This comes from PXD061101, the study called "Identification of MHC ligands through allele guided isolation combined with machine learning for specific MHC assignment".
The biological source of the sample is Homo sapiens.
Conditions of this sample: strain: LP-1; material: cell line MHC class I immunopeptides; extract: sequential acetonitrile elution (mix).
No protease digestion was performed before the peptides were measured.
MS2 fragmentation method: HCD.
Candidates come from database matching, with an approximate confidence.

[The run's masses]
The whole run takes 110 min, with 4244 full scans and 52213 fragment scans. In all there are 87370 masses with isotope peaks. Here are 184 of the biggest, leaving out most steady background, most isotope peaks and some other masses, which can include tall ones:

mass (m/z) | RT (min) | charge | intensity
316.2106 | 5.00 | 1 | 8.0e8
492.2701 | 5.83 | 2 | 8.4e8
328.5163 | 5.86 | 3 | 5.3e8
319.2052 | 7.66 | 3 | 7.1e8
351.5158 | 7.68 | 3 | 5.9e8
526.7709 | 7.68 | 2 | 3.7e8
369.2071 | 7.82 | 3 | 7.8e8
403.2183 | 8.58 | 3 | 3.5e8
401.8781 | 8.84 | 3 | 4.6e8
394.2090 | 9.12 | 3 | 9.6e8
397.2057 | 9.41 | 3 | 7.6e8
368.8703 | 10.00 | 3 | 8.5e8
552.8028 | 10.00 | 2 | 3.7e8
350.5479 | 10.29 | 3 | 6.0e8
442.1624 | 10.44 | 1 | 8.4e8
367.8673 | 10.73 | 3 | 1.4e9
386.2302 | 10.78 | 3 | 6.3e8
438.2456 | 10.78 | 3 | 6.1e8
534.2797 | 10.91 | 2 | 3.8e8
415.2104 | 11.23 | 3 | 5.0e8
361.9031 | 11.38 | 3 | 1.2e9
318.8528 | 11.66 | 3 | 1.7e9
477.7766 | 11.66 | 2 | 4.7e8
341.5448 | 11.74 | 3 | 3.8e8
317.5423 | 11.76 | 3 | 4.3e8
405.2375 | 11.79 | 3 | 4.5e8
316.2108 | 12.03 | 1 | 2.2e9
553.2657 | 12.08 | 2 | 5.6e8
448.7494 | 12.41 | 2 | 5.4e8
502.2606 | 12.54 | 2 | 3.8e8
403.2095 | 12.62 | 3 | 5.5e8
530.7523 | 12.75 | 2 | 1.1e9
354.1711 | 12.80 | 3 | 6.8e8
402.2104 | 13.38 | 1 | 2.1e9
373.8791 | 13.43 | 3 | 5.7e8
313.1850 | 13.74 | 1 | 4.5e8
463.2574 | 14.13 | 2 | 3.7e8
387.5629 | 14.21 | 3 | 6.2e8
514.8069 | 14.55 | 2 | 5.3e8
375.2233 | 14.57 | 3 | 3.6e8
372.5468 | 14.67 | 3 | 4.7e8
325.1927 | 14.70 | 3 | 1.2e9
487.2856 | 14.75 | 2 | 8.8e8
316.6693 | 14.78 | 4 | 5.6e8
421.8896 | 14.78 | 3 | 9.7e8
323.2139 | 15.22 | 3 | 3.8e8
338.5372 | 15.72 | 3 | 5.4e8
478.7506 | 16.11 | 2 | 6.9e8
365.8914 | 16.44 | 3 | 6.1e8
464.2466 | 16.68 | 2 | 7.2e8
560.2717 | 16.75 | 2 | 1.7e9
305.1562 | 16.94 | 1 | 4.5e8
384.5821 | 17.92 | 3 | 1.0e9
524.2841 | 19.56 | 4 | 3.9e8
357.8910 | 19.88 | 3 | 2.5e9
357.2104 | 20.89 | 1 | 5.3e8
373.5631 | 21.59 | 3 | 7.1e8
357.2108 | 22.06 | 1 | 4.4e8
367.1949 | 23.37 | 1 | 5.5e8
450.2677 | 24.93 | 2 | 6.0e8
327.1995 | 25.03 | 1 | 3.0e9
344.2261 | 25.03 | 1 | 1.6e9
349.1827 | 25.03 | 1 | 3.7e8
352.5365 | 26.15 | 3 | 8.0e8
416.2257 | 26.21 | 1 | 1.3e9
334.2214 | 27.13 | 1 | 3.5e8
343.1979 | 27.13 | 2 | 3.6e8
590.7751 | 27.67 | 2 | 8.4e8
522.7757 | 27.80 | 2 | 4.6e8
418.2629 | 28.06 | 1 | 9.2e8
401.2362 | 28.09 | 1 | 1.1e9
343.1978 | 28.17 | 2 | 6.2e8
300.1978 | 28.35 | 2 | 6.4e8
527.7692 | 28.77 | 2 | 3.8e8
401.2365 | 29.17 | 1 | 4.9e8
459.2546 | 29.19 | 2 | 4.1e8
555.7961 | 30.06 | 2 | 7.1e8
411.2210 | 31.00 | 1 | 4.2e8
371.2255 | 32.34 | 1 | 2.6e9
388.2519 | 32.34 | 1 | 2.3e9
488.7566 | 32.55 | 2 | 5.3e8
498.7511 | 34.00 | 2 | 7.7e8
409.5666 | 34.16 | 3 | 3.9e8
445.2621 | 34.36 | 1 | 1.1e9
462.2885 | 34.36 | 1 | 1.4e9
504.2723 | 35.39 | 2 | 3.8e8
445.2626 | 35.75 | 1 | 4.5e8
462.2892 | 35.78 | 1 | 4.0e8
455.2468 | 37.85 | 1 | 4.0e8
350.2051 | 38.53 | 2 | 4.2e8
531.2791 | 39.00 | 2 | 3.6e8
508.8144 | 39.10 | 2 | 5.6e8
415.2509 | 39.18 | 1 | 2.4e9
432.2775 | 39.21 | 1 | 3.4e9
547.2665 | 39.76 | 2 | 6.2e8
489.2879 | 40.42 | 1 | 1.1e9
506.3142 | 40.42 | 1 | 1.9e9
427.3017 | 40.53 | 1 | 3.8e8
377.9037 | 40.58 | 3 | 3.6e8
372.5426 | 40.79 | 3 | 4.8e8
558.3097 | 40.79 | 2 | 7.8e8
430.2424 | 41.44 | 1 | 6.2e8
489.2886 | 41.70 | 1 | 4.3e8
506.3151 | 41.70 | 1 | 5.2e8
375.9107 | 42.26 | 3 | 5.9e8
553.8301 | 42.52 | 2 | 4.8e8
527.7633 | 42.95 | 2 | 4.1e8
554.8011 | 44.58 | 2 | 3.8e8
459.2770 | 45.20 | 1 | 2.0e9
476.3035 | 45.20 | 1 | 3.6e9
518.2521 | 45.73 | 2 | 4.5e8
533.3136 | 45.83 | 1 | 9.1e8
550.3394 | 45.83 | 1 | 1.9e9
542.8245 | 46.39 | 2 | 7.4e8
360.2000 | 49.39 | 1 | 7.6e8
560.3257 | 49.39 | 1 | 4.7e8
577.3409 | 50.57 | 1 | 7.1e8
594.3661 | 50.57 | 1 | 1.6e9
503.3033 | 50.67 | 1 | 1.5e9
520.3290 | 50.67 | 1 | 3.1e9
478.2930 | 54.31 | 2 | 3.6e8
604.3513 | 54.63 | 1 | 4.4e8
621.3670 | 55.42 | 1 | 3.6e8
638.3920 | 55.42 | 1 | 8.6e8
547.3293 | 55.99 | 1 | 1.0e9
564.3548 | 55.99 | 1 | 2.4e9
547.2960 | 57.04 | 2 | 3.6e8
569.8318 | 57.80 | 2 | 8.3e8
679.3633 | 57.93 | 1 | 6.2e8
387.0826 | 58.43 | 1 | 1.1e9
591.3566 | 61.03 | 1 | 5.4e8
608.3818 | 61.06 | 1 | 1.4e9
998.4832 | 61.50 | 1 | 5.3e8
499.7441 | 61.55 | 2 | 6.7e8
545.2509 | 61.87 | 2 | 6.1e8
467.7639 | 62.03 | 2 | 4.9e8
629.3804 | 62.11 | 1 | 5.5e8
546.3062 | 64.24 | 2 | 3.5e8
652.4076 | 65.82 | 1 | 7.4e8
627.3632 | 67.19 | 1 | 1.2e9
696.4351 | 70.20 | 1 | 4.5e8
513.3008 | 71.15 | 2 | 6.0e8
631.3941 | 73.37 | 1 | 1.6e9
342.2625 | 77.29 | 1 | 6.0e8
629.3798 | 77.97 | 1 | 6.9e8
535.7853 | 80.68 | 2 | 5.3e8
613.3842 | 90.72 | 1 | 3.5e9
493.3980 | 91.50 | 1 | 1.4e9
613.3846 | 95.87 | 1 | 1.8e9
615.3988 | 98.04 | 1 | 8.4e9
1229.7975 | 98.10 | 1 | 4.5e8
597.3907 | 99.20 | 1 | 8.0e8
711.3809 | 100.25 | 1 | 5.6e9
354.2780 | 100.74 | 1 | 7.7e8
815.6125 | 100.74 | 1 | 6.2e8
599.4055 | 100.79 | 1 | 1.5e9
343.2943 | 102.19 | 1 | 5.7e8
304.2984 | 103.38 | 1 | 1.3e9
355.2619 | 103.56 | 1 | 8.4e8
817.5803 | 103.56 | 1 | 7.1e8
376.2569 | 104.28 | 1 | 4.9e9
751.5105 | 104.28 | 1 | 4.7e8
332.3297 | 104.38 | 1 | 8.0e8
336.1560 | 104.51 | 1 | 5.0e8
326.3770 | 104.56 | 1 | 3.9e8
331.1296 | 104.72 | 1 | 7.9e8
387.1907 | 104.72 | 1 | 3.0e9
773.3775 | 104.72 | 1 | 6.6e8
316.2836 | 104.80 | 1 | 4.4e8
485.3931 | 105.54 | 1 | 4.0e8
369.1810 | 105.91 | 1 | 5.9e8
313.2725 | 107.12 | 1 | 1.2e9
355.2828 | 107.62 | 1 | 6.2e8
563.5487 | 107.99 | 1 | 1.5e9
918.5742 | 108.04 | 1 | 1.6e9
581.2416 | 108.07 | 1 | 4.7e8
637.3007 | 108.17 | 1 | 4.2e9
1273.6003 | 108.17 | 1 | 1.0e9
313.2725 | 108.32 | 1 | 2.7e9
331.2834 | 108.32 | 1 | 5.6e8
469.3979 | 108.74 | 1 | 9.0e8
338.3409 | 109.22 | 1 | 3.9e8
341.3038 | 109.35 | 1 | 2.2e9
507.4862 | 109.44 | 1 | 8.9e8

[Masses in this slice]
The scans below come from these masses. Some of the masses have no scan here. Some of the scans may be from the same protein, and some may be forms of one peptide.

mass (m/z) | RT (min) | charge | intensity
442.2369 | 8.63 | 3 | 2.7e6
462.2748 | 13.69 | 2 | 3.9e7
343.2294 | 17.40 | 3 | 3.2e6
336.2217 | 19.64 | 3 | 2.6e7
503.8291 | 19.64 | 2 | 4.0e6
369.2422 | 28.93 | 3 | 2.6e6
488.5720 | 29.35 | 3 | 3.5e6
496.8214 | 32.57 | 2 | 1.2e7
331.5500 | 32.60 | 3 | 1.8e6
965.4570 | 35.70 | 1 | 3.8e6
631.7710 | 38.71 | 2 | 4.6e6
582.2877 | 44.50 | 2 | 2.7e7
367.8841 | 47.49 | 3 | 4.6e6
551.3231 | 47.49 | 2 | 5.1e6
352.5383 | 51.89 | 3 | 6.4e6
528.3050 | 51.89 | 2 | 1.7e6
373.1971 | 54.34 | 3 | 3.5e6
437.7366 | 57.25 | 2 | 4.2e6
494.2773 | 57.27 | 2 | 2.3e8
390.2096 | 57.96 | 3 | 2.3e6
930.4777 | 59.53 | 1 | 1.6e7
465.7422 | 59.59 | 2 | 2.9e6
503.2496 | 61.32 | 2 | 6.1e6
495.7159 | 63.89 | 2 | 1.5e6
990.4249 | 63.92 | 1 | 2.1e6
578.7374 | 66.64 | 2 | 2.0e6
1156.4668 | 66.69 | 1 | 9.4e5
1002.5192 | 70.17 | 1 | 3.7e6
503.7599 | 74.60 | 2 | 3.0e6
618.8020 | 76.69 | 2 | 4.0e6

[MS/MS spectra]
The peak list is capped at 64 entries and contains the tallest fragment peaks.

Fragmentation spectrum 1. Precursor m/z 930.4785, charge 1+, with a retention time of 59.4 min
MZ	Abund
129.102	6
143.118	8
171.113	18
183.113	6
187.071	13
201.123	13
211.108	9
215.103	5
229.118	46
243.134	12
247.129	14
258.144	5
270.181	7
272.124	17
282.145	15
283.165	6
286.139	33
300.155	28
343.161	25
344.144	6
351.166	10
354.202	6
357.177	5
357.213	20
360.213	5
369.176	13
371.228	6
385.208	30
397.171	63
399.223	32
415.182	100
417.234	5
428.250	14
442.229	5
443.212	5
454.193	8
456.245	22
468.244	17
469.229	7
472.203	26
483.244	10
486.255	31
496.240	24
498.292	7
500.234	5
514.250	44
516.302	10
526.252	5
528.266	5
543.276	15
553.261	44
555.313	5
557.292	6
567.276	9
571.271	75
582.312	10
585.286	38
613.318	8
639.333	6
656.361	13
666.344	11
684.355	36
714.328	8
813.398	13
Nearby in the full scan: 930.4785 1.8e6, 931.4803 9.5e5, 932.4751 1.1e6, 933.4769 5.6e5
Potential peptides:
- EVADVGIEV: very strong
From: Zinc finger protein 800 (ZNF800, Q2TB10)
Fragment assignments: 143.12 is internal-VA-CO; 171.11 is internal-VA; 187.07 is internal-AD; 201.12 is a2; 215.10 is internal-DV; 229.12 is b2; 243.13 is internal-IE; 247.13 is y2; 270.18 is internal-VGI; 272.12 is internal-DVG; 286.14 is internal-VAD; 300.16 is b3; 343.16 is internal-ADVG; 360.21 is y3; 385.21 is internal-VADV; 397.17 is b4-H2O; 399.22 is y4-H2O; 415.18 is b4; 417.23 is y4; 486.26 is a5; 496.24 is b5-H2O; 498.29 is y5-H2O; 514.25 is b5; 516.30 is y5; 543.28 is a6; 553.26 is b6-H2O; 571.27 is b6; 613.32 is y6-H2O; 656.36 is a7; 666.34 is b7-H2O; 684.36 is b7; 813.40 is b8

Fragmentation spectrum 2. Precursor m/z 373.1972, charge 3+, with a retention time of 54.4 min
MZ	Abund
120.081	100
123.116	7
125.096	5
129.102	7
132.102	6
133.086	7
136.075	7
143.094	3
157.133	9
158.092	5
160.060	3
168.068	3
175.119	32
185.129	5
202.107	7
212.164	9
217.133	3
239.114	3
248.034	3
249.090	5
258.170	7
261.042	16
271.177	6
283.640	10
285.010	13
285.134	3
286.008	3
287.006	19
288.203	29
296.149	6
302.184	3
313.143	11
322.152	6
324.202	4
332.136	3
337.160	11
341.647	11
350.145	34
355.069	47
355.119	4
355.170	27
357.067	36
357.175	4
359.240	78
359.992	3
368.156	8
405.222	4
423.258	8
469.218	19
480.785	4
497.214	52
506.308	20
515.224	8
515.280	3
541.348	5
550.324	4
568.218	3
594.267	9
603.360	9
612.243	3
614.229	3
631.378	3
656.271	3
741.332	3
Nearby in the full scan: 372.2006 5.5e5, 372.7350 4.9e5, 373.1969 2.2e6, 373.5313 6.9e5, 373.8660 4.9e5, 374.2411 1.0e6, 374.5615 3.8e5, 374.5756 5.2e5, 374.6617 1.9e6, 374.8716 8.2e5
Potential peptides:
- ETHFPFAIR: very strong
From: HEAT repeat-containing protein 1 (HEATR1, Q9H583)
Fragment assignments: 120.08 is immonium F; 157.13 is internal-AI-CO; 158.09 is y1-NH3; 175.12 is y1; 185.13 is internal-AI; 239.11 is internal-TH; 271.18 is y2-NH3; 285.13 is internal-HF; 288.20 is y2; 302.18 is y5^2+; 350.15 is b3-H2O; 359.24 is y3; 368.16 is b3; 497.21 is b4-H2O; 506.31 is y4; 515.22 is b4; 594.27 is b5-H2O; 603.36 is y5; 741.33 is b6-H2O

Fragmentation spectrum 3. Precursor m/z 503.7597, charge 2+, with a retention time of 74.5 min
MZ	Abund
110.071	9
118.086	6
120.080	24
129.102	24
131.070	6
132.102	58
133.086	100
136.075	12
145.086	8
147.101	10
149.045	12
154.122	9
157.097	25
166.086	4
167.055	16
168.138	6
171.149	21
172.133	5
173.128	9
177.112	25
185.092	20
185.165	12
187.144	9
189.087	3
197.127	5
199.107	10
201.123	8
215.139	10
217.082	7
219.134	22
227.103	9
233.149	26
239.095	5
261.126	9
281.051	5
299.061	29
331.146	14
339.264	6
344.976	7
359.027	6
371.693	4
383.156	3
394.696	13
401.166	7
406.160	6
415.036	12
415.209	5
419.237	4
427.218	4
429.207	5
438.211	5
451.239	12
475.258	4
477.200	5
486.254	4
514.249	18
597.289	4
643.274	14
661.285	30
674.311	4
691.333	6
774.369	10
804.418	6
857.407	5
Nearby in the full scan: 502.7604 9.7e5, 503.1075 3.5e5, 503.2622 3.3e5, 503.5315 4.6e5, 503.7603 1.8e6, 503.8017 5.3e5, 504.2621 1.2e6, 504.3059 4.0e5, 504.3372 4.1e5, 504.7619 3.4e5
Potential peptides:
- SPSELM(+15.99)LTL: very strong
From: E1A-binding protein p400 (EP400, Q96L91)
Fragment assignments: 132.10 is y1; 157.10 is a2; 185.09 is b2; 215.14 is y2-H2O; 233.15 is y2; 383.16 is b4-H2O; 401.17 is b4; 427.22 is internal-PSEL; 475.26 is y4-H2O; 477.20 is internal-SELM(+15.99); 486.25 is a5; 514.25 is b5; 597.29 is b6-CH4SO; 643.27 is b6-H2O; 661.29 is b6; 774.37 is b7; 804.42 is y7-H2O; 857.41 is b8-H2O

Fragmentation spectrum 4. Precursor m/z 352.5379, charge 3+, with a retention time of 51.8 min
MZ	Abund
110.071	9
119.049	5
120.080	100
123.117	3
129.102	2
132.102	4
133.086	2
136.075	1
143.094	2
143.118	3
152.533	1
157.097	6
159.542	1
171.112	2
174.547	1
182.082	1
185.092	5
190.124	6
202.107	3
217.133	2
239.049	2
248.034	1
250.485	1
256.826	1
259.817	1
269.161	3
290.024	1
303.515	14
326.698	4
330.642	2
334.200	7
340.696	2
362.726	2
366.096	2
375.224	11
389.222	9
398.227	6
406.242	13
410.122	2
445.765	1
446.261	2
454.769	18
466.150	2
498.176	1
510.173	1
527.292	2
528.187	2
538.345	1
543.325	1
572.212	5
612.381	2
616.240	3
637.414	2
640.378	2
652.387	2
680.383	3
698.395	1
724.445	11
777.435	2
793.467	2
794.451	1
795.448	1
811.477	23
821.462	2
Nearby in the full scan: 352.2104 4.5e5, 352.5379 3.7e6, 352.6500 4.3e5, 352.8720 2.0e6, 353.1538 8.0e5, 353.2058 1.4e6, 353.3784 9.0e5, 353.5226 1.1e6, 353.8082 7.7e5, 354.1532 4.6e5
Potential peptides:
- FPSSVRIHL: very strong
From: Replication factor C subunit 5 (RFC5, P40937)
Fragment assignments: 110.07 is immonium H; 120.08 is immonium F; 132.10 is y1; 157.10 is internal-PS-CO; 185.09 is internal-PS; 217.13 is a2; 269.16 is y2; 303.52 is y8^3+; 362.73 is y6^2+; 406.24 is y7^2+; 445.77 is y8-H2O^2+; 454.77 is y8^2+; 527.29 is internal-PSSVR; 538.35 is y4; 637.41 is y5; 640.38 is internal-PSSVRI; 724.45 is y6; 793.47 is y7-H2O; 794.45 is y7-NH3; 811.48 is y7

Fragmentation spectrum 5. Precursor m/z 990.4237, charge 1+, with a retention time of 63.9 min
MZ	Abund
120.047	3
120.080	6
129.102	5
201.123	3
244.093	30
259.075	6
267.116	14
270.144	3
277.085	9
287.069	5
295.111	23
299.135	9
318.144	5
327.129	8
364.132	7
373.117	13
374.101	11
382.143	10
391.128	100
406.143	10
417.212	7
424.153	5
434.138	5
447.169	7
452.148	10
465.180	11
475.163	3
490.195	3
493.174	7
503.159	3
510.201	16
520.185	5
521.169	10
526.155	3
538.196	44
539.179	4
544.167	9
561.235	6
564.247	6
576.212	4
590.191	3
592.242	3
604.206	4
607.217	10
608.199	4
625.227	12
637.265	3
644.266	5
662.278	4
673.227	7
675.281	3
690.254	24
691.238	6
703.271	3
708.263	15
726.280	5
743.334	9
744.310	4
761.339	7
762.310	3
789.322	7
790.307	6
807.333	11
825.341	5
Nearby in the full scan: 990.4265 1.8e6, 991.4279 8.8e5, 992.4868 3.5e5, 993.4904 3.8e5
Potential peptides:
- NEM(+15.99)FSTVF: very strong
From: V-type proton ATPase 116 kDa subunit a 1 (ATP6V0A1, Q93050)
Fragment assignments: 120.08 is immonium F; 201.12 is internal-TV; 244.09 is b2; 259.08 is internal-EM(+15.99)-H2O; 267.12 is internal-M(+15.99)F-CO; 277.09 is internal-EM(+15.99); 295.11 is internal-M(+15.99)F; 327.13 is b3-CH4SO; 364.13 is internal-M(+15.99)FS-H2O; 382.14 is internal-M(+15.99)FS; 391.13 is b3; 406.14 is internal-EM(+15.99)F-H2O; 424.15 is internal-EM(+15.99)F; 510.20 is a4; 520.19 is b4-H2O; 521.17 is b4-NH3; 538.20 is b4; 607.22 is b5-H2O; 608.20 is b5-NH3; 625.23 is b5; 662.28 is b6-CH4SO; 708.26 is b6-H2O; 726.28 is b6; 807.33 is b7-H2O; 825.34 is b7

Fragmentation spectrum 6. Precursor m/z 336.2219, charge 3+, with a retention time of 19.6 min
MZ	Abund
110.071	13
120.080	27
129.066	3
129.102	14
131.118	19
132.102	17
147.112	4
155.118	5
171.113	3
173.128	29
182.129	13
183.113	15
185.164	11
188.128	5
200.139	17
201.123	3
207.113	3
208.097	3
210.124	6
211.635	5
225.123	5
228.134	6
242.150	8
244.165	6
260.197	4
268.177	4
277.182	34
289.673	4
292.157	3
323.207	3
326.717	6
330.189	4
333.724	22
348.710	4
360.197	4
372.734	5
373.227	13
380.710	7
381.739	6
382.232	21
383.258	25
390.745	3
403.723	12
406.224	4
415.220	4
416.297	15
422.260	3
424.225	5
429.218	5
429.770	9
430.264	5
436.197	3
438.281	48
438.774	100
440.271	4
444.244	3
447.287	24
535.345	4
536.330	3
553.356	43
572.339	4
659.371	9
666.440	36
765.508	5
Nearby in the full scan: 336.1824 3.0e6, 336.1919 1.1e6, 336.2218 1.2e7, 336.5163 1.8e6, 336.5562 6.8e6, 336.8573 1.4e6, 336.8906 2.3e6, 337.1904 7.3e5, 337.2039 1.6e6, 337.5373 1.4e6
Potential peptides:
- LQVLHRKL: very strong
From: Nucleolar protein 9 (NOP9, Q86U38)
Fragment assignments: 110.07 is immonium H; 132.10 is y1; 200.14 is y3-NH3^2+; 225.12 is b2-NH3; 228.13 is internal-QV; 242.15 is b2; 260.20 is y2; 277.18 is y4^2+; 323.21 is b3-H2O; 333.72 is y5^2+; 383.26 is y6^2+; 416.30 is y3; 422.26 is internal-HRK; 429.77 is b7-NH3^2+; 438.28 is b7^2+; 438.77 is y7-NH3^2+; 447.29 is y7^2+; 535.35 is y4-H2O; 536.33 is y4-NH3; 553.36 is y4; 666.44 is y5; 765.51 is y6

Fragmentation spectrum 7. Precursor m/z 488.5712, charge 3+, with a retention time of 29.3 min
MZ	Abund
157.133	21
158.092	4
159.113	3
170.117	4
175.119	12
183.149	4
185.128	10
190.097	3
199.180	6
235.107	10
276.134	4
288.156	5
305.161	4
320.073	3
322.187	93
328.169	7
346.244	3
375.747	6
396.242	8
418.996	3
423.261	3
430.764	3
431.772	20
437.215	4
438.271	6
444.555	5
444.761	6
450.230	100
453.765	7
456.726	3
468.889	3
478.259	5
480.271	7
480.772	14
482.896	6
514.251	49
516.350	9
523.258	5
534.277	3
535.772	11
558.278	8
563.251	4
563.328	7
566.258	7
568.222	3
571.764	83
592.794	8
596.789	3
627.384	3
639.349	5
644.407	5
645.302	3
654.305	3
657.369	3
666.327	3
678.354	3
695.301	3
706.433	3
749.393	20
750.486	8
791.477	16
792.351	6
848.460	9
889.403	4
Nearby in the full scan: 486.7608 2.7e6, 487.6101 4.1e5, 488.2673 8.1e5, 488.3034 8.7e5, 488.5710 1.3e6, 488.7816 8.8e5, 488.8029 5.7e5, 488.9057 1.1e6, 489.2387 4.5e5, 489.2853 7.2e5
Potential peptides:
- DFRRPPEEDFR: very strong
From: RNA-binding protein 12B (RBM12B, Q8IXT5)
Fragment assignments: 158.09 is y1-NH3; 175.12 is y1; 235.11 is a2; 288.16 is b4^2+; 305.16 is y2-NH3; 322.19 is y2; 328.17 is b5-NH3^2+; 437.22 is y3; 450.23 is y10^3+; 482.90 is prec-NH3^3+; 514.25 is b8^2+; 523.26 is y8^2+; 558.28 is b4-NH3; 563.25 is b9-NH3^2+; 566.26 is y4; 568.22 is internal-PPEED; 571.76 is b9^2+; 592.79 is y9-NH3^2+; 645.30 is b10^2+; 666.33 is y10-NH3^2+; 695.30 is y5; 792.35 is y6; 889.40 is y7
Looks chimeric with: ALFQGIAKK (2+, m/z 488.30): 185.13 is b2; 346.24 is y3; 516.35 is y5; 644.41 is y6; 791.48 is y7

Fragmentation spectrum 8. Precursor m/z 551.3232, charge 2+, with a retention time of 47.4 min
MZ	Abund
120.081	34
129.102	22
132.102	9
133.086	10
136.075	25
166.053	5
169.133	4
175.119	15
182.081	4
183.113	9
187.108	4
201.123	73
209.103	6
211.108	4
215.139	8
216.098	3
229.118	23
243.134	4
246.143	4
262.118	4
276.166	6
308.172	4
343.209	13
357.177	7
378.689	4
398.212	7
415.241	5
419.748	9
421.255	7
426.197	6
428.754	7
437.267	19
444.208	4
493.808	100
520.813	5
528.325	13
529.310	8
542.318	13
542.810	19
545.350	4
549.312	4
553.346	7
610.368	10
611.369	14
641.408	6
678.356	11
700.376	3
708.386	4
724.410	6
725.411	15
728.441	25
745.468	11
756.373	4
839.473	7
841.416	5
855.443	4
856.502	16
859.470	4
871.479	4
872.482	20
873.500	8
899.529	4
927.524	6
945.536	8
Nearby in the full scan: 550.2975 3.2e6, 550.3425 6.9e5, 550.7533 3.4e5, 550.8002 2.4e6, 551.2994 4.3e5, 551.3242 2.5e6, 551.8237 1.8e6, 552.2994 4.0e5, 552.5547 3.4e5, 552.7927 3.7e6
Potential peptides:
- DIQSILRTR: very strong
From: Ladinin-1 (LAD1, O00515)
Fragment assignments: 175.12 is y1; 201.12 is a2; 211.11 is b2-H2O; 216.10 is internal-QS; 229.12 is b2; 276.17 is y2; 357.18 is b3; 415.24 is y3-NH3; 426.20 is b4-H2O; 428.75 is y7-NH3^2+; 437.27 is y7^2+; 444.21 is b4; 493.81 is y8^2+; 528.33 is y4-NH3; 542.32 is prec-H2O^2+; 542.81 is prec-NH3^2+; 545.35 is y4; 641.41 is y5-NH3; 728.44 is y6-NH3; 745.47 is y6; 856.50 is y7-NH3; 899.53 is a8; 927.52 is b8

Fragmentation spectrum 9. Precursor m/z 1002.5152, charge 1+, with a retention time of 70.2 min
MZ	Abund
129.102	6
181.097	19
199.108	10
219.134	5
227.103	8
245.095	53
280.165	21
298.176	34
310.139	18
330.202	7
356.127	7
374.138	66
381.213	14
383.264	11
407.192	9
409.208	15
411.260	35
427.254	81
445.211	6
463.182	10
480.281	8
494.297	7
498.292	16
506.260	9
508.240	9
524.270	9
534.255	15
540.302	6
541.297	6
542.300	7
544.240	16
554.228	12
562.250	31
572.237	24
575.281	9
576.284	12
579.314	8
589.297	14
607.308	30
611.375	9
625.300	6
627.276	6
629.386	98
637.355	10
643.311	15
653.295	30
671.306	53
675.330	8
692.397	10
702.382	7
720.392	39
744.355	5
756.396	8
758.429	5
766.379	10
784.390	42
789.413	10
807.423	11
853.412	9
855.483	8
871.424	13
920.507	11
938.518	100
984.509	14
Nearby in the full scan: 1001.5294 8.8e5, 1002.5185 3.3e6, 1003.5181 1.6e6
Potential peptides:
- M(+15.99)PEPTVLSL: very strong
From: Mitochondrial import receptor subunit TOM7 homolog (TOMM7, Q9P0U1)
Fragment assignments: 181.10 is b2-CH4SO; 219.13 is y2; 245.10 is b2; 280.17 is internal-PTV-H2O; 298.18 is internal-PTV; 310.14 is b3-CH4SO; 374.14 is b3; 407.19 is b4-CH4SO; 411.26 is internal-PTVL; 498.29 is internal-PTVLS; 508.24 is b5-CH4SO; 524.27 is internal-PEPTV; 544.24 is a5; 554.23 is b5-H2O; 572.24 is b5; 607.31 is b6-CH4SO; 611.38 is y6-H2O; 629.39 is y6; 637.36 is internal-PEPTVL; 643.31 is a6; 653.30 is b6-H2O; 671.31 is b6; 720.39 is b7-CH4SO; 756.40 is a7; 758.43 is y7; 766.38 is b7-H2O; 784.39 is b7; 807.42 is b8-CH4SO; 853.41 is b8-H2O; 855.48 is y8; 871.42 is b8; 938.52 is prec-CH4SO; 984.51 is prec-H2O

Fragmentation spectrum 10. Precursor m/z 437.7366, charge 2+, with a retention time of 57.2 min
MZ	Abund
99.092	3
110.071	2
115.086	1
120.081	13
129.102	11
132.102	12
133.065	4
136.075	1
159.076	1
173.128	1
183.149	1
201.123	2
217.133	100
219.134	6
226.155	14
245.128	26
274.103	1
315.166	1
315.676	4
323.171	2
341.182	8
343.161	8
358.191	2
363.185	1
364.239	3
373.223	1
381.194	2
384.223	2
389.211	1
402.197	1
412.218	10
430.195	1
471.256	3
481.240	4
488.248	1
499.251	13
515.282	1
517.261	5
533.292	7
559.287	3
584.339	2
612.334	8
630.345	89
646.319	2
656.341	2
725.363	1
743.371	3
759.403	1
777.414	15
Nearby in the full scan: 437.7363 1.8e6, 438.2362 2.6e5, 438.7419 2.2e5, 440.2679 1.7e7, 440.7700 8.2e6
Potential peptides:
- PFPKDASL: strong
From: Bombesin receptor-activated protein C6orf89 (C6orf89, Q6UWU4)
Fragment assignments: 120.08 is immonium F; 132.10 is y1; 159.08 is internal-AS; 201.12 is y2-H2O; 217.13 is a2; 219.13 is y2; 226.16 is internal-PK; 245.13 is b2; 274.10 is internal-DAS; 315.17 is internal-KDA; 315.68 is y6^2+; 341.18 is internal-PKD; 363.19 is b7-H2O^2+; 373.22 is internal-FPK; 389.21 is y7^2+; 402.20 is internal-KDAS; 412.22 is internal-PKDA; 488.25 is internal-FPKD; 499.25 is internal-PKDAS; 515.28 is y5-H2O; 533.29 is y5; 612.33 is y6-H2O; 630.35 is y6; 656.34 is b6; 725.36 is b7-H2O; 743.37 is b7; 759.40 is y7-H2O; 777.41 is y7

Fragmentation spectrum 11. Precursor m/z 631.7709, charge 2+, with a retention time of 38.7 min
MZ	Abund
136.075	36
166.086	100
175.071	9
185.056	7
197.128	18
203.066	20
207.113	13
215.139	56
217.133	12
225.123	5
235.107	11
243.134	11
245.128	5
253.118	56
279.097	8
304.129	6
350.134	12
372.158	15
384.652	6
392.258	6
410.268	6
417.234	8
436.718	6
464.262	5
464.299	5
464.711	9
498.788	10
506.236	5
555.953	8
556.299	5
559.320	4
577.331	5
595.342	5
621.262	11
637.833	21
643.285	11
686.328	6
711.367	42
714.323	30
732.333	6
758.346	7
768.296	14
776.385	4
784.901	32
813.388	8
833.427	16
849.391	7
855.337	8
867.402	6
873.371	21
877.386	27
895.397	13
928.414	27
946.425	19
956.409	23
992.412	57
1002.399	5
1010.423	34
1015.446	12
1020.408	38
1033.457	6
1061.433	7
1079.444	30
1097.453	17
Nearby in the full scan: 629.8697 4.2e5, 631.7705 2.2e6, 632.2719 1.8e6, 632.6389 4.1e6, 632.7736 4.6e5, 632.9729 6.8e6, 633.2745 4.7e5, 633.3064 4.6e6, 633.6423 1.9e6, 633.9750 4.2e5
Potential peptides:
- EIM(+15.99)DRAYDSF: very strong
From: Intermembrane lipid transfer protein VPS13A (VPS13A, Q96RL7)
Fragment assignments: 136.08 is immonium Y; 166.09 is y1; 175.07 is internal-DS-CO; 185.06 is internal-DS-H2O; 203.07 is internal-DS; 215.14 is a2; 225.12 is b2-H2O; 235.11 is y2-H2O; 243.13 is b2; 253.12 is y2; 279.10 is internal-YD; 350.13 is y3-H2O; 372.16 is b3-H2O; 506.24 is internal-DRAY; 643.29 is b5-H2O; 714.32 is b6-H2O; 732.33 is b6; 758.35 is y6; 867.40 is a7; 873.37 is y7; 877.39 is b7-H2O; 895.40 is b7; 946.43 is b8-CH4SO; 956.41 is y8-CH4SO; 992.41 is b8-H2O; 1002.40 is y8-H2O; 1010.42 is b8; 1020.41 is y8; 1033.46 is b9-CH4SO; 1079.44 is b9-H2O; 1097.45 is b9

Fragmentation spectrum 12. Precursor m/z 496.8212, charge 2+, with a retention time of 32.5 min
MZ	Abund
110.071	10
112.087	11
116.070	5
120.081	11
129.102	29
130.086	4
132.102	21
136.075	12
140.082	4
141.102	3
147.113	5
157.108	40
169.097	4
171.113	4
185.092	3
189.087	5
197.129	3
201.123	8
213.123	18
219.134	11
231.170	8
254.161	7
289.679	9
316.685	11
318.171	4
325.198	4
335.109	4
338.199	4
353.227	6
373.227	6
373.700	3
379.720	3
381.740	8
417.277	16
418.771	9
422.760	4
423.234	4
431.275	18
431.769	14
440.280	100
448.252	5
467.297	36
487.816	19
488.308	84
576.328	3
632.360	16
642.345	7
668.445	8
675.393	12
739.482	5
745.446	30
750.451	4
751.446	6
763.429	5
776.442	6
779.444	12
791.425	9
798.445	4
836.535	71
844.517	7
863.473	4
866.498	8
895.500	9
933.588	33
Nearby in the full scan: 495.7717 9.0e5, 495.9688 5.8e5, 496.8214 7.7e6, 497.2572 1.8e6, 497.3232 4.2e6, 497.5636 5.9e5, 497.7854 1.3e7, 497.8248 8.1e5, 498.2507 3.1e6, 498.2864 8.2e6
Potential peptides:
- RPAPRALVL: very strong
From: Aminopeptidase RNPEPL1 (RNPEPL1, Q9HAU8)
Fragment assignments: 112.09 is immonium R-NH3; 132.10 is y1; 141.10 is internal-PA-CO; 169.10 is internal-PA; 231.17 is y2; 254.16 is b2; 289.68 is b5^2+; 316.69 is b6-NH3^2+; 325.20 is b3; 373.23 is b7-NH3^2+; 381.74 is b7^2+; 418.77 is y8^2+; 422.76 is b8-NH3^2+; 431.28 is b8^2+; 487.82 is prec-H2O^2+; 488.31 is prec-NH3^2+; 632.36 is b6-NH3; 668.45 is y6; 739.48 is y7; 745.45 is b7-NH3; 836.54 is y8; 844.52 is b8-NH3
Looks chimeric with: VPRPPQTSL (2+, m/z 497.79): 197.13 is b2; 219.13 is y2; 353.23 is b3; 642.35 is y6; 675.39 is b6; 776.44 is b7; 798.45 is y7; 863.47 is b8; 895.50 is y8

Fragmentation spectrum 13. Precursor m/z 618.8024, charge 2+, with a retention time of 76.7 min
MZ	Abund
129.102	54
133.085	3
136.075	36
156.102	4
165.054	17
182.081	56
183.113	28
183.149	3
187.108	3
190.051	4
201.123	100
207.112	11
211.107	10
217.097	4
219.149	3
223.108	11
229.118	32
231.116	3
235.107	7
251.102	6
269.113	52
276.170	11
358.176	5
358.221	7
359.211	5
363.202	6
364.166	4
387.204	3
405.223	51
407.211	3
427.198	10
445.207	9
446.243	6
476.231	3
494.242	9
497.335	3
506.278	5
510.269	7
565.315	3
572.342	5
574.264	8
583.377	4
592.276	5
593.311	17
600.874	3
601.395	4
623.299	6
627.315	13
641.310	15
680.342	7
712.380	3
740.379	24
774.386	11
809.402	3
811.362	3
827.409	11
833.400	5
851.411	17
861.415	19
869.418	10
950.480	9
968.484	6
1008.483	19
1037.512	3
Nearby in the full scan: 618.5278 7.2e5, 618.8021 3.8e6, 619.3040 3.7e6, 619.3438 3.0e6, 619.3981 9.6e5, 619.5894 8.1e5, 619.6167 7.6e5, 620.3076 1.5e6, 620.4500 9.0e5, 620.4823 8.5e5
Potential peptides:
- EVFSFKMVSY: very strong
From: Intermembrane lipid transfer protein VPS13A (VPS13A, Q96RL7)
Fragment assignments: 136.08 is immonium Y; 182.08 is y1; 187.11 is internal-VS; 201.12 is a2; 207.11 is internal-FS-CO; 211.11 is b2-H2O; 217.10 is internal-FS-H2O; 229.12 is b2; 231.12 is internal-MV; 235.11 is internal-FS; 251.10 is y2-H2O; 269.11 is y2; 276.17 is internal-FK; 358.18 is b3-H2O; 359.21 is internal-KMV; 363.20 is internal-SFK; 407.21 is internal-FKM; 445.21 is b4-H2O; 446.24 is internal-KMVS; 476.23 is b8-NH3^2+; 494.24 is internal-SFKM; 506.28 is internal-FKMV; 510.27 is internal-FSFK; 592.28 is b5-H2O; 627.32 is y5; 774.39 is y6; 851.41 is b7-H2O; 861.42 is y7; 869.42 is b7; 950.48 is b8-H2O; 968.48 is b8; 1008.48 is y8; 1037.51 is b9-H2O

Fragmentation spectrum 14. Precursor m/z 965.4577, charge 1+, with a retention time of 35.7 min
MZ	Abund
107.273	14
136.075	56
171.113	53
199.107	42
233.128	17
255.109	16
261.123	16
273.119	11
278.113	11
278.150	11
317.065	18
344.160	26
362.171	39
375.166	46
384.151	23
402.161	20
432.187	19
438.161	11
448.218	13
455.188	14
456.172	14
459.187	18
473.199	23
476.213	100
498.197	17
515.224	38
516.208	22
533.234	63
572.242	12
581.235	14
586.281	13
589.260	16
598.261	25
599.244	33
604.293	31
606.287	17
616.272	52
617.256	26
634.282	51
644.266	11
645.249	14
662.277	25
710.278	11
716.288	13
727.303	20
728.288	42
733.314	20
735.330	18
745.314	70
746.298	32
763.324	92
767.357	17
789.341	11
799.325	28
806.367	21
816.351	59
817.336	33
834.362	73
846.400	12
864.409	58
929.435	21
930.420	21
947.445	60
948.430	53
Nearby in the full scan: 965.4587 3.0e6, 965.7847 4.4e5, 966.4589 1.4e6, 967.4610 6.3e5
Potential peptides:
- TPYNGTEAL: very strong
From: 3-keto-steroid reductase/17-beta-hydroxysteroid dehydrogenase 7 (HSD17B7, P56937)
Fragment assignments: 136.08 is immonium Y; 171.11 is a2; 199.11 is b2; 233.13 is internal-PY-CO; 255.11 is internal-NGT-H2O; 261.12 is internal-PY; 273.12 is internal-NGT; 278.11 is internal-YN; 362.17 is b3; 375.17 is internal-PYN; 402.16 is internal-NGTE; 432.19 is internal-PYNG; 448.22 is a4; 459.19 is b4-NH3; 476.21 is b4; 515.22 is b5-H2O; 516.21 is b5-NH3; 533.23 is b5; 586.28 is y6-H2O; 604.29 is y6; 606.29 is a6; 616.27 is b6-H2O; 617.26 is b6-NH3; 634.28 is b6; 662.28 is internal-PYNGTE; 735.33 is a7; 745.31 is b7-H2O; 746.30 is b7-NH3; 763.32 is b7; 767.36 is y7; 806.37 is a8; 816.35 is b8-H2O; 817.34 is b8-NH3; 834.36 is b8; 846.40 is y8-H2O; 864.41 is y8; 947.45 is prec-H2O; 948.43 is prec-NH3

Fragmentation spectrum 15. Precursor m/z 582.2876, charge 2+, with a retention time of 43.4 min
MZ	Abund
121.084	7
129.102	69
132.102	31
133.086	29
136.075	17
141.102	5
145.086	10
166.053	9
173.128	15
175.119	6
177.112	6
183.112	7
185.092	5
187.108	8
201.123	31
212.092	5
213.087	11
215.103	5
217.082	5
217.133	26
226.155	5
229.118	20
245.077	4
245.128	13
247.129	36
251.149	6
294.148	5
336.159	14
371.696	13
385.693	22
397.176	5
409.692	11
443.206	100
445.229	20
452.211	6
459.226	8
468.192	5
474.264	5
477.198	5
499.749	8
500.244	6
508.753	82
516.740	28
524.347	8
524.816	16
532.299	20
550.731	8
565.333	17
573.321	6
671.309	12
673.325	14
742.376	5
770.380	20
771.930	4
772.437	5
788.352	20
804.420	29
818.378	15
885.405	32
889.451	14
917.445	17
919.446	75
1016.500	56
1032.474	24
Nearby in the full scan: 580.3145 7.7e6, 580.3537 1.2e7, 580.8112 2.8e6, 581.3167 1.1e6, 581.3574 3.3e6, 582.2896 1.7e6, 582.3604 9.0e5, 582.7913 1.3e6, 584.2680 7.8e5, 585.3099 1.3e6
Potential peptides:
- FPDSRTNVDL: very strong
From: Condensin-2 complex subunit H2 (NCAPH2, Q6IBW4)
Fragment assignments: 132.10 is y1; 185.09 is internal-PD-CO; 187.11 is internal-VD-CO; 213.09 is internal-PD; 215.10 is internal-VD; 217.13 is a2; 229.12 is y2-H2O; 245.13 is b2; 247.13 is y2; 409.69 is b7^2+; 459.23 is b8^2+; 499.75 is y9-H2O^2+; 500.24 is y9-NH3^2+; 508.75 is y9^2+; 516.74 is b9^2+; 671.31 is internal-PDSRTN; 804.42 is y7; 818.38 is b7; 889.45 is a8; 917.45 is b8; 919.45 is y8; 1016.50 is y9; 1032.47 is b9

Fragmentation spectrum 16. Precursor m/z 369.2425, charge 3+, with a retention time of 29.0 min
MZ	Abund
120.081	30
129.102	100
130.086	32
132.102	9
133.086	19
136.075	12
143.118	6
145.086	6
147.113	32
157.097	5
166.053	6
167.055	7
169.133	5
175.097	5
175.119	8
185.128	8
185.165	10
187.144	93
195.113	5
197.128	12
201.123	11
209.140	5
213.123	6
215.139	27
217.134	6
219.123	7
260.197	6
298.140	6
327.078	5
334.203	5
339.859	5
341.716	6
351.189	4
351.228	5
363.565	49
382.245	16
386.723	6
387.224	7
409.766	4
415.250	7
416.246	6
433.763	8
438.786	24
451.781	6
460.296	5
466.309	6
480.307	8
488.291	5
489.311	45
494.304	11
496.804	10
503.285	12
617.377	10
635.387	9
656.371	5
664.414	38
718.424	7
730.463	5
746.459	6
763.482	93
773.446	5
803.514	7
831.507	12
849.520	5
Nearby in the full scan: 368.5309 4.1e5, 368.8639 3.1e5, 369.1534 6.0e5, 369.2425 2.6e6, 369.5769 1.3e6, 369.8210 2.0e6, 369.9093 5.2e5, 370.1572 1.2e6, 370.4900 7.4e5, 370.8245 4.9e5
Potential peptides:
- KTIVTRFLK: very strong
From: HEAT repeat-containing protein 1 (HEATR1, Q9H583)
Fragment assignments: 120.08 is immonium F; 129.10 is y1-H2O; 130.09 is y1-NH3; 147.11 is y1; 187.14 is internal-TI-CO; 197.13 is internal-TI-H2O; 201.12 is internal-VT; 213.12 is b2-NH3; 215.14 is internal-TI; 260.20 is y2; 341.72 is b6-NH3^2+; 363.57 is prec-NH3^3+; 382.25 is y6^2+; 415.25 is b7-NH3^2+; 438.79 is y7^2+; 480.31 is b8^2+; 489.31 is y8^2+; 664.41 is y5; 746.46 is y6-NH3; 763.48 is y6

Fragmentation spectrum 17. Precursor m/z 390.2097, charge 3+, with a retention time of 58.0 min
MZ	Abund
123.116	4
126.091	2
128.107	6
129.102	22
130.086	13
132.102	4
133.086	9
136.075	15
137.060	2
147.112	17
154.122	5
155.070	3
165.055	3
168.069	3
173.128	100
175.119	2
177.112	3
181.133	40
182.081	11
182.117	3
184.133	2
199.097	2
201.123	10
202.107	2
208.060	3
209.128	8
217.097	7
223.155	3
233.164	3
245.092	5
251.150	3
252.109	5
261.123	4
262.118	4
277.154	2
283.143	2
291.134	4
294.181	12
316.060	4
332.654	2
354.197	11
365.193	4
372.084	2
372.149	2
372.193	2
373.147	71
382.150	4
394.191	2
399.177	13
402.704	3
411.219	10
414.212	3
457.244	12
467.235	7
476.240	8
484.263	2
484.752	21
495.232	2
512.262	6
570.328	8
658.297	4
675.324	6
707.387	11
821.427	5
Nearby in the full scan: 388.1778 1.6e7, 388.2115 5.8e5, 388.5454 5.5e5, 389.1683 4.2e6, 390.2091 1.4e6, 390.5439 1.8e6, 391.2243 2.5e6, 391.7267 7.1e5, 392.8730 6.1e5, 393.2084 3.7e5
Potential peptides:
- SLFNHIYFK: very strong
From: V-type proton ATPase 116 kDa subunit a 1 (ATP6V0A1, Q93050)
Fragment assignments: 129.10 is y1-H2O; 130.09 is y1-NH3; 136.08 is immonium Y; 147.11 is y1; 173.13 is a2; 201.12 is b2; 223.16 is internal-HI-CO; 251.15 is internal-HI; 252.11 is internal-NH; 262.12 is internal-FN; 277.15 is y2-NH3; 294.18 is y2; 354.20 is y5^2+; 365.19 is internal-NHI; 399.18 is internal-FNH; 402.70 is y6-NH3^2+; 411.22 is y6^2+; 414.21 is internal-HIY; 457.24 is y3; 476.24 is y7-NH3^2+; 484.75 is y7^2+; 512.26 is internal-LFNH; 570.33 is y4; 707.39 is y5; 821.43 is y6

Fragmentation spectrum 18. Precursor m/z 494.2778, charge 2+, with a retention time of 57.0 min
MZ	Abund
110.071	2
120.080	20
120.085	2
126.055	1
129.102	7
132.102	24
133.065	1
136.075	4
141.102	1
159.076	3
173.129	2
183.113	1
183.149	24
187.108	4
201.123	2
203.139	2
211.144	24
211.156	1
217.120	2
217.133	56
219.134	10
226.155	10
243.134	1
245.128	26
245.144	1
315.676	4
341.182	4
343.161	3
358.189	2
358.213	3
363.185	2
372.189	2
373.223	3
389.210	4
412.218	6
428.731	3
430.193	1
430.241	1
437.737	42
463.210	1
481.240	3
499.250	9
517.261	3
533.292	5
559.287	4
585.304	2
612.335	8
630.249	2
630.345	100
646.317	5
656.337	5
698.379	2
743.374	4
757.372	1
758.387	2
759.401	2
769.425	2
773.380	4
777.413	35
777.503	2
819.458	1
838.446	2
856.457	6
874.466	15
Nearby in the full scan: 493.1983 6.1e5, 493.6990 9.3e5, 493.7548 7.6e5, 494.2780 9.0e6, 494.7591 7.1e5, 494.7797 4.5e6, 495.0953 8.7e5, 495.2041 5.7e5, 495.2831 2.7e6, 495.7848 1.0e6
Relative to scan 10, this peptide measures about 113.08 Da heavier. Shared peaks include scan 10's y1, y2, y5, y6, y6^2+, y7 and y7^2+. Moved by the same mass: scan 10's b2 to 358.21 (b3 here), b6 to 769.43 (b7 here), b7 to 856.46 (b8 here).
Potential peptides:
- LPFPKDASL: very strong
From: Bombesin receptor-activated protein C6orf89 (C6orf89, Q6UWU4)
Fragment assignments: 120.08 is immonium F; 132.10 is y1; 159.08 is internal-AS; 183.15 is a2; 201.12 is y2-H2O; 211.14 is b2; 217.13 is internal-PF-CO; 219.13 is y2; 226.16 is internal-PK; 245.13 is internal-PF; 315.68 is y6^2+; 341.18 is b6-NH3^2+; 358.21 is b3; 373.22 is internal-FPK; 389.21 is y7^2+; 412.22 is internal-PKDA; 428.73 is b8^2+; 437.74 is y8^2+; 499.25 is internal-PKDAS; 533.29 is y5; 585.30 is internal-PFPKD; 612.34 is y6-H2O; 630.35 is y6; 656.34 is internal-PFPKDA; 759.40 is y7-H2O; 769.43 is b7; 777.41 is y7; 838.45 is b8-H2O; 856.46 is b8; 874.47 is y8

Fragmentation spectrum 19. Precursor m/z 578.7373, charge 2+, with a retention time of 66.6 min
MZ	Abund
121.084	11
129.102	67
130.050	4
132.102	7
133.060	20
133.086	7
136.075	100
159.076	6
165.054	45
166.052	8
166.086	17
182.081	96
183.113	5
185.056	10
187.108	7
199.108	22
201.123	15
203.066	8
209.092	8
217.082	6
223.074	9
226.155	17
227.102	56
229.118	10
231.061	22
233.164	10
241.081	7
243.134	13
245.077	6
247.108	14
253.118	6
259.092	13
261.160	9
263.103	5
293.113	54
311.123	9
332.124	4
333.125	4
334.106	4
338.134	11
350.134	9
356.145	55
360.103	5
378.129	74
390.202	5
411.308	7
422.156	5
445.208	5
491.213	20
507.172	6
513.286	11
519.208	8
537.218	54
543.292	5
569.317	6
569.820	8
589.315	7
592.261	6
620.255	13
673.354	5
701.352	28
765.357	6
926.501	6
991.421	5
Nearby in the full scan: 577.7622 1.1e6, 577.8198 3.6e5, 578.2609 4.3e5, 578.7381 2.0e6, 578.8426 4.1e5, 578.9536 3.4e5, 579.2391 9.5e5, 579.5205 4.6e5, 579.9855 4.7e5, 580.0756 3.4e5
Potential peptides:
- DDFLEPEEY: very strong
From: Condensin-2 complex subunit H2 (NCAPH2, Q6IBW4)
Fragment assignments: 136.08 is immonium Y; 182.08 is y1; 199.11 is internal-EP-CO; 203.07 is a2; 209.09 is internal-EP-H2O; 227.10 is internal-EP; 231.06 is b2; 233.16 is internal-FL-CO; 241.08 is internal-EE-H2O; 243.13 is internal-LE; 259.09 is internal-EE; 261.16 is internal-FL; 263.10 is internal-DF; 293.11 is y2-H2O; 311.12 is y2; 338.13 is internal-EPE-H2O; 350.13 is a3; 356.15 is internal-EPE; 378.13 is b3; 390.20 is internal-FLE; 422.16 is y3-H2O; 491.21 is b4; 519.21 is y4-H2O; 537.22 is y4; 592.26 is a5; 620.26 is b5

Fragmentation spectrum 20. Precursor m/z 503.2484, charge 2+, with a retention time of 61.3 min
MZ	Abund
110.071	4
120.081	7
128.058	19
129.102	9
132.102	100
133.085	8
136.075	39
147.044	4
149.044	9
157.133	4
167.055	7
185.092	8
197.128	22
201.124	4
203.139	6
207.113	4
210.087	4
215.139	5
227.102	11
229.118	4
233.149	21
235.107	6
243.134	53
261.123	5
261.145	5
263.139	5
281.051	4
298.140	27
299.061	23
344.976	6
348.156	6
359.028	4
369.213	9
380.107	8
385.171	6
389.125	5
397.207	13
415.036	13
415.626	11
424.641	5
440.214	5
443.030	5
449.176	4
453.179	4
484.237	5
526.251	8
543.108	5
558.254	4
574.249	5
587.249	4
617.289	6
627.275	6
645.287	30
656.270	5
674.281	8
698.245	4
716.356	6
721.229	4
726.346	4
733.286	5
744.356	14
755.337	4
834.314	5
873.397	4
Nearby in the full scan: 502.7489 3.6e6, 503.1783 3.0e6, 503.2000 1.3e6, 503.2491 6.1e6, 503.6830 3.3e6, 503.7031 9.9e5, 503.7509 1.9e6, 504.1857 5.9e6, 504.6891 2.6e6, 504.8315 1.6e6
Potential peptides:
- M(+15.99)PNLDSVTL: very strong
From: Conserved oligomeric Golgi complex subunit 6 (COG6, Q9Y2V7)
Fragment assignments: 132.10 is y1; 215.14 is y2-H2O; 233.15 is y2; 440.21 is internal-PNLD; 587.25 is b5; 656.27 is b6-H2O; 674.28 is b6; 755.34 is b7-H2O

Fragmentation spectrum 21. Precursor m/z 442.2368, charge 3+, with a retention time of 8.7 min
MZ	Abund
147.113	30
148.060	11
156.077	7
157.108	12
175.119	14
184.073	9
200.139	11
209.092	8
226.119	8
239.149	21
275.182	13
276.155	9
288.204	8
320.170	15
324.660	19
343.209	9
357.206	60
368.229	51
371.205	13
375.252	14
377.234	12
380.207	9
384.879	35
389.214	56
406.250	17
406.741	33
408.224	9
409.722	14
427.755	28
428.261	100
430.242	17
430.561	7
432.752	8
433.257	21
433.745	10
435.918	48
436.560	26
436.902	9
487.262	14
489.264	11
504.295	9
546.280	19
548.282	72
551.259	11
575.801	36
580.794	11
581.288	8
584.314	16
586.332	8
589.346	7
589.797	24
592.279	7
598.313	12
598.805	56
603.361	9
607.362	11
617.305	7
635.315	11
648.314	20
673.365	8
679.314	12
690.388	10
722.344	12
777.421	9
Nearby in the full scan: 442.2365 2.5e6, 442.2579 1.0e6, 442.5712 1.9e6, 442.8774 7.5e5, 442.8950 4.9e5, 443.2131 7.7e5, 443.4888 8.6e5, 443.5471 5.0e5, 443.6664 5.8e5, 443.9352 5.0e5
Potential peptides:
- RYLDSSVRNSK: very strong
From: Muskelin (MKLN1, Q9UL63)
Fragment assignments: 147.11 is y1; 320.17 is b2; 343.21 is internal-SVR; 380.21 is y7-H2O^2+; 389.21 is y7^2+; 430.24 is internal-SSVR; 433.26 is b3; 436.56 is prec-NH3^3+; 487.26 is y4-NH3; 489.26 is b8^2+; 504.30 is y4; 546.28 is b9^2+; 548.28 is b4; 575.80 is y10-H2O^2+; 580.79 is b10-H2O^2+; 581.29 is b10-NH3^2+; 586.33 is y5-NH3; 589.80 is b10^2+; 603.36 is y5; 617.31 is b5-H2O; 635.32 is b5; 673.37 is y6-NH3; 690.39 is y6; 722.34 is b6; 777.42 is y7

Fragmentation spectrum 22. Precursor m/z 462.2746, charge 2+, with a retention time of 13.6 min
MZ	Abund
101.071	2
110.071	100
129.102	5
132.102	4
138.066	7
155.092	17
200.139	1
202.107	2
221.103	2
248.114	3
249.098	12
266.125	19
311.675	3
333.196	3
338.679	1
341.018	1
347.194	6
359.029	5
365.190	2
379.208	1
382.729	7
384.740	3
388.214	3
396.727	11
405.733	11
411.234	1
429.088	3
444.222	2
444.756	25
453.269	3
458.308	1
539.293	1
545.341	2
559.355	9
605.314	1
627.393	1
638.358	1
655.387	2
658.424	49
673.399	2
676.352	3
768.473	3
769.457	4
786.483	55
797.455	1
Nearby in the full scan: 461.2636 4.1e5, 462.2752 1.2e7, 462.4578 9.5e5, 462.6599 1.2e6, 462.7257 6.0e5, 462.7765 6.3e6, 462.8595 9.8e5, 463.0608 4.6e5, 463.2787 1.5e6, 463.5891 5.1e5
Potential peptides:
- HQVTRAVL: very strong
From: TAF6-like RNA polymerase II p300/CBP-associated factor-associated factor 65 kDa subunit 6L (TAF6L, Q9Y6J9)
Fragment assignments: 101.07 is immonium Q; 110.07 is immonium H; 132.10 is y1; 248.11 is b2-H2O; 249.10 is b2-NH3; 266.13 is b2; 311.68 is b5^2+; 338.68 is b6-NH3^2+; 347.19 is b6^2+; 365.19 is b3; 384.74 is y7-H2O^2+; 388.21 is b7-NH3^2+; 396.73 is b7^2+; 453.27 is prec-H2O^2+; 458.31 is y4; 559.36 is y5; 605.31 is b5-NH3; 658.42 is y6; 676.35 is b6-NH3; 768.47 is y7-H2O; 769.46 is y7-NH3; 786.48 is y7

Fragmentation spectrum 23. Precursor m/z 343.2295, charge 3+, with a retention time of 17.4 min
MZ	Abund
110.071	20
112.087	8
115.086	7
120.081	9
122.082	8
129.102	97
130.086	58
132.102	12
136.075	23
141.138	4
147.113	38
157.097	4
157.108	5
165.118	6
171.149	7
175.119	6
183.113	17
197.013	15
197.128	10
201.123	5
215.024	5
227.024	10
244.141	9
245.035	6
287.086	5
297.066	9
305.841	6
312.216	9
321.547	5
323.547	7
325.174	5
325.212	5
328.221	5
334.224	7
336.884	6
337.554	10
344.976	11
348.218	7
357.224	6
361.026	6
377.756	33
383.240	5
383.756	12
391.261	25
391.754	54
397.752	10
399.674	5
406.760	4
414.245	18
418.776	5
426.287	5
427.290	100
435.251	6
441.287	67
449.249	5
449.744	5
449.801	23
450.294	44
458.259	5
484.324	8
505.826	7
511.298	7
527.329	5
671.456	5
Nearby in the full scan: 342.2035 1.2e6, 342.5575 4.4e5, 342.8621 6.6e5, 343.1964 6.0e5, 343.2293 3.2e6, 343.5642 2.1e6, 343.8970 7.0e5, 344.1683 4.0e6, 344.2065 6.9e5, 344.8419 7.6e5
Potential peptides:
- RSLGIRVVK: very strong
From: Large ribosomal subunit protein uL11m (MRPL11, Q9Y3B7)
Fragment assignments: 112.09 is immonium R-NH3; 129.10 is y1-H2O; 130.09 is y1-NH3; 147.11 is y1; 183.11 is internal-SL-H2O; 201.12 is internal-SL; 244.14 is b2; 328.22 is y3-NH3; 337.55 is prec-NH3^3+; 357.22 is b3; 383.24 is b7-NH3^2+; 391.75 is b7^2+; 414.25 is b4; 441.29 is b8^2+; 484.32 is y4-NH3; 527.33 is b5; 671.46 is y6

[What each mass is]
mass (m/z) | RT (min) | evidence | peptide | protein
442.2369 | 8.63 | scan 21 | RYLDSSVRNSK | MKLN1
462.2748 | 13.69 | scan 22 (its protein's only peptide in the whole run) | HQVTRAVL | TAF6L (rests on one peptide)
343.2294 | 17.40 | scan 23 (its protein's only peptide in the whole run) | RSLGIRVVK | MRPL11 (rests on one peptide)
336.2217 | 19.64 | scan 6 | LQVLHRKL | NOP9
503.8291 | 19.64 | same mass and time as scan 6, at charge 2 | LQVLHRKL | NOP9
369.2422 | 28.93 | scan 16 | KTIVTRFLK | HEATR1
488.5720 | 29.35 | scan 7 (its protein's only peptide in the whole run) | DFRRPPEEDFR | RBM12B (rests on one peptide)
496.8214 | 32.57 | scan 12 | RPAPRALVL | RNPEPL1
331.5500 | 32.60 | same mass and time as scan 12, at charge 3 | RPAPRALVL | RNPEPL1
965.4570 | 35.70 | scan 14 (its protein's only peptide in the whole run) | TPYNGTEAL | HSD17B7 (rests on one peptide)
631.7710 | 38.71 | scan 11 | EIM(+15.99)DRAYDSF | VPS13A
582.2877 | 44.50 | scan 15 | FPDSRTNVDL | NCAPH2
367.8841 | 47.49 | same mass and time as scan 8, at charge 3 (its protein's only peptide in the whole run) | DIQSILRTR | LAD1 (rests on one peptide)
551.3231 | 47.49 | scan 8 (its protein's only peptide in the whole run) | DIQSILRTR | LAD1 (rests on one peptide)
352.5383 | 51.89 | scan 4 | FPSSVRIHL | RFC5
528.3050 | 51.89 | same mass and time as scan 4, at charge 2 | FPSSVRIHL | RFC5
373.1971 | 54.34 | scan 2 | ETHFPFAIR | HEATR1
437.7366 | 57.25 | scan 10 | PFPKDASL | C6orf89
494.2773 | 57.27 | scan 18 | LPFPKDASL | C6orf89
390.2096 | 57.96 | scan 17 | SLFNHIYFK | ATP6V0A1
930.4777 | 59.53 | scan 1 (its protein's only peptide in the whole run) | EVADVGIEV | ZNF800 (rests on one peptide)
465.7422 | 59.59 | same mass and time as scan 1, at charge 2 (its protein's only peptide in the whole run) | EVADVGIEV | ZNF800 (rests on one peptide)
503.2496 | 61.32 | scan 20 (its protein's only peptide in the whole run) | M(+15.99)PNLDSVTL | COG6 (rests on one peptide)
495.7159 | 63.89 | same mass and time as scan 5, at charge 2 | NEM(+15.99)FSTVF | ATP6V0A1
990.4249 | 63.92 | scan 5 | NEM(+15.99)FSTVF | ATP6V0A1
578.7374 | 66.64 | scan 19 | DDFLEPEEY | NCAPH2
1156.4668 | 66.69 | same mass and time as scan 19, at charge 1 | DDFLEPEEY | NCAPH2
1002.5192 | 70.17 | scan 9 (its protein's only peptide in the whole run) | M(+15.99)PEPTVLSL | TOMM7 (rests on one peptide)
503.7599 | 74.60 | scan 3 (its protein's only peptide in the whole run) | SPSELM(+15.99)LTL | EP400 (rests on one peptide)
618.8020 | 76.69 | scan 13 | EVFSFKMVSY | VPS13A

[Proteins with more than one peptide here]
- Scans 2 and 16: 2 peptides of HEAT repeat-containing protein 1 (HEATR1, Q9H583). These scans cover residues 720-728 and 1635-1643 of its 2144 residues.
- Scans 5 and 17: 2 peptides of V-type proton ATPase 116 kDa subunit a 1 (ATP6V0A1, Q93050). These scans cover residues 437-444 and 555-563 of its 837 residues.
- Scans 10 and 18: 2 peptides of Bombesin receptor-activated protein C6orf89 (C6orf89, Q6UWU4). These scans cover residues 252-260 of its 347 residues.
- Scans 11 and 13: 2 peptides of Intermembrane lipid transfer protein VPS13A (VPS13A, Q96RL7). These scans cover residues 700-709 and 1121-1130 of its 3174 residues.
- Scans 15 and 19: 2 peptides of Condensin-2 complex subunit H2 (NCAPH2, Q6IBW4). These scans cover residues 124-133 and 436-444 of its 605 residues.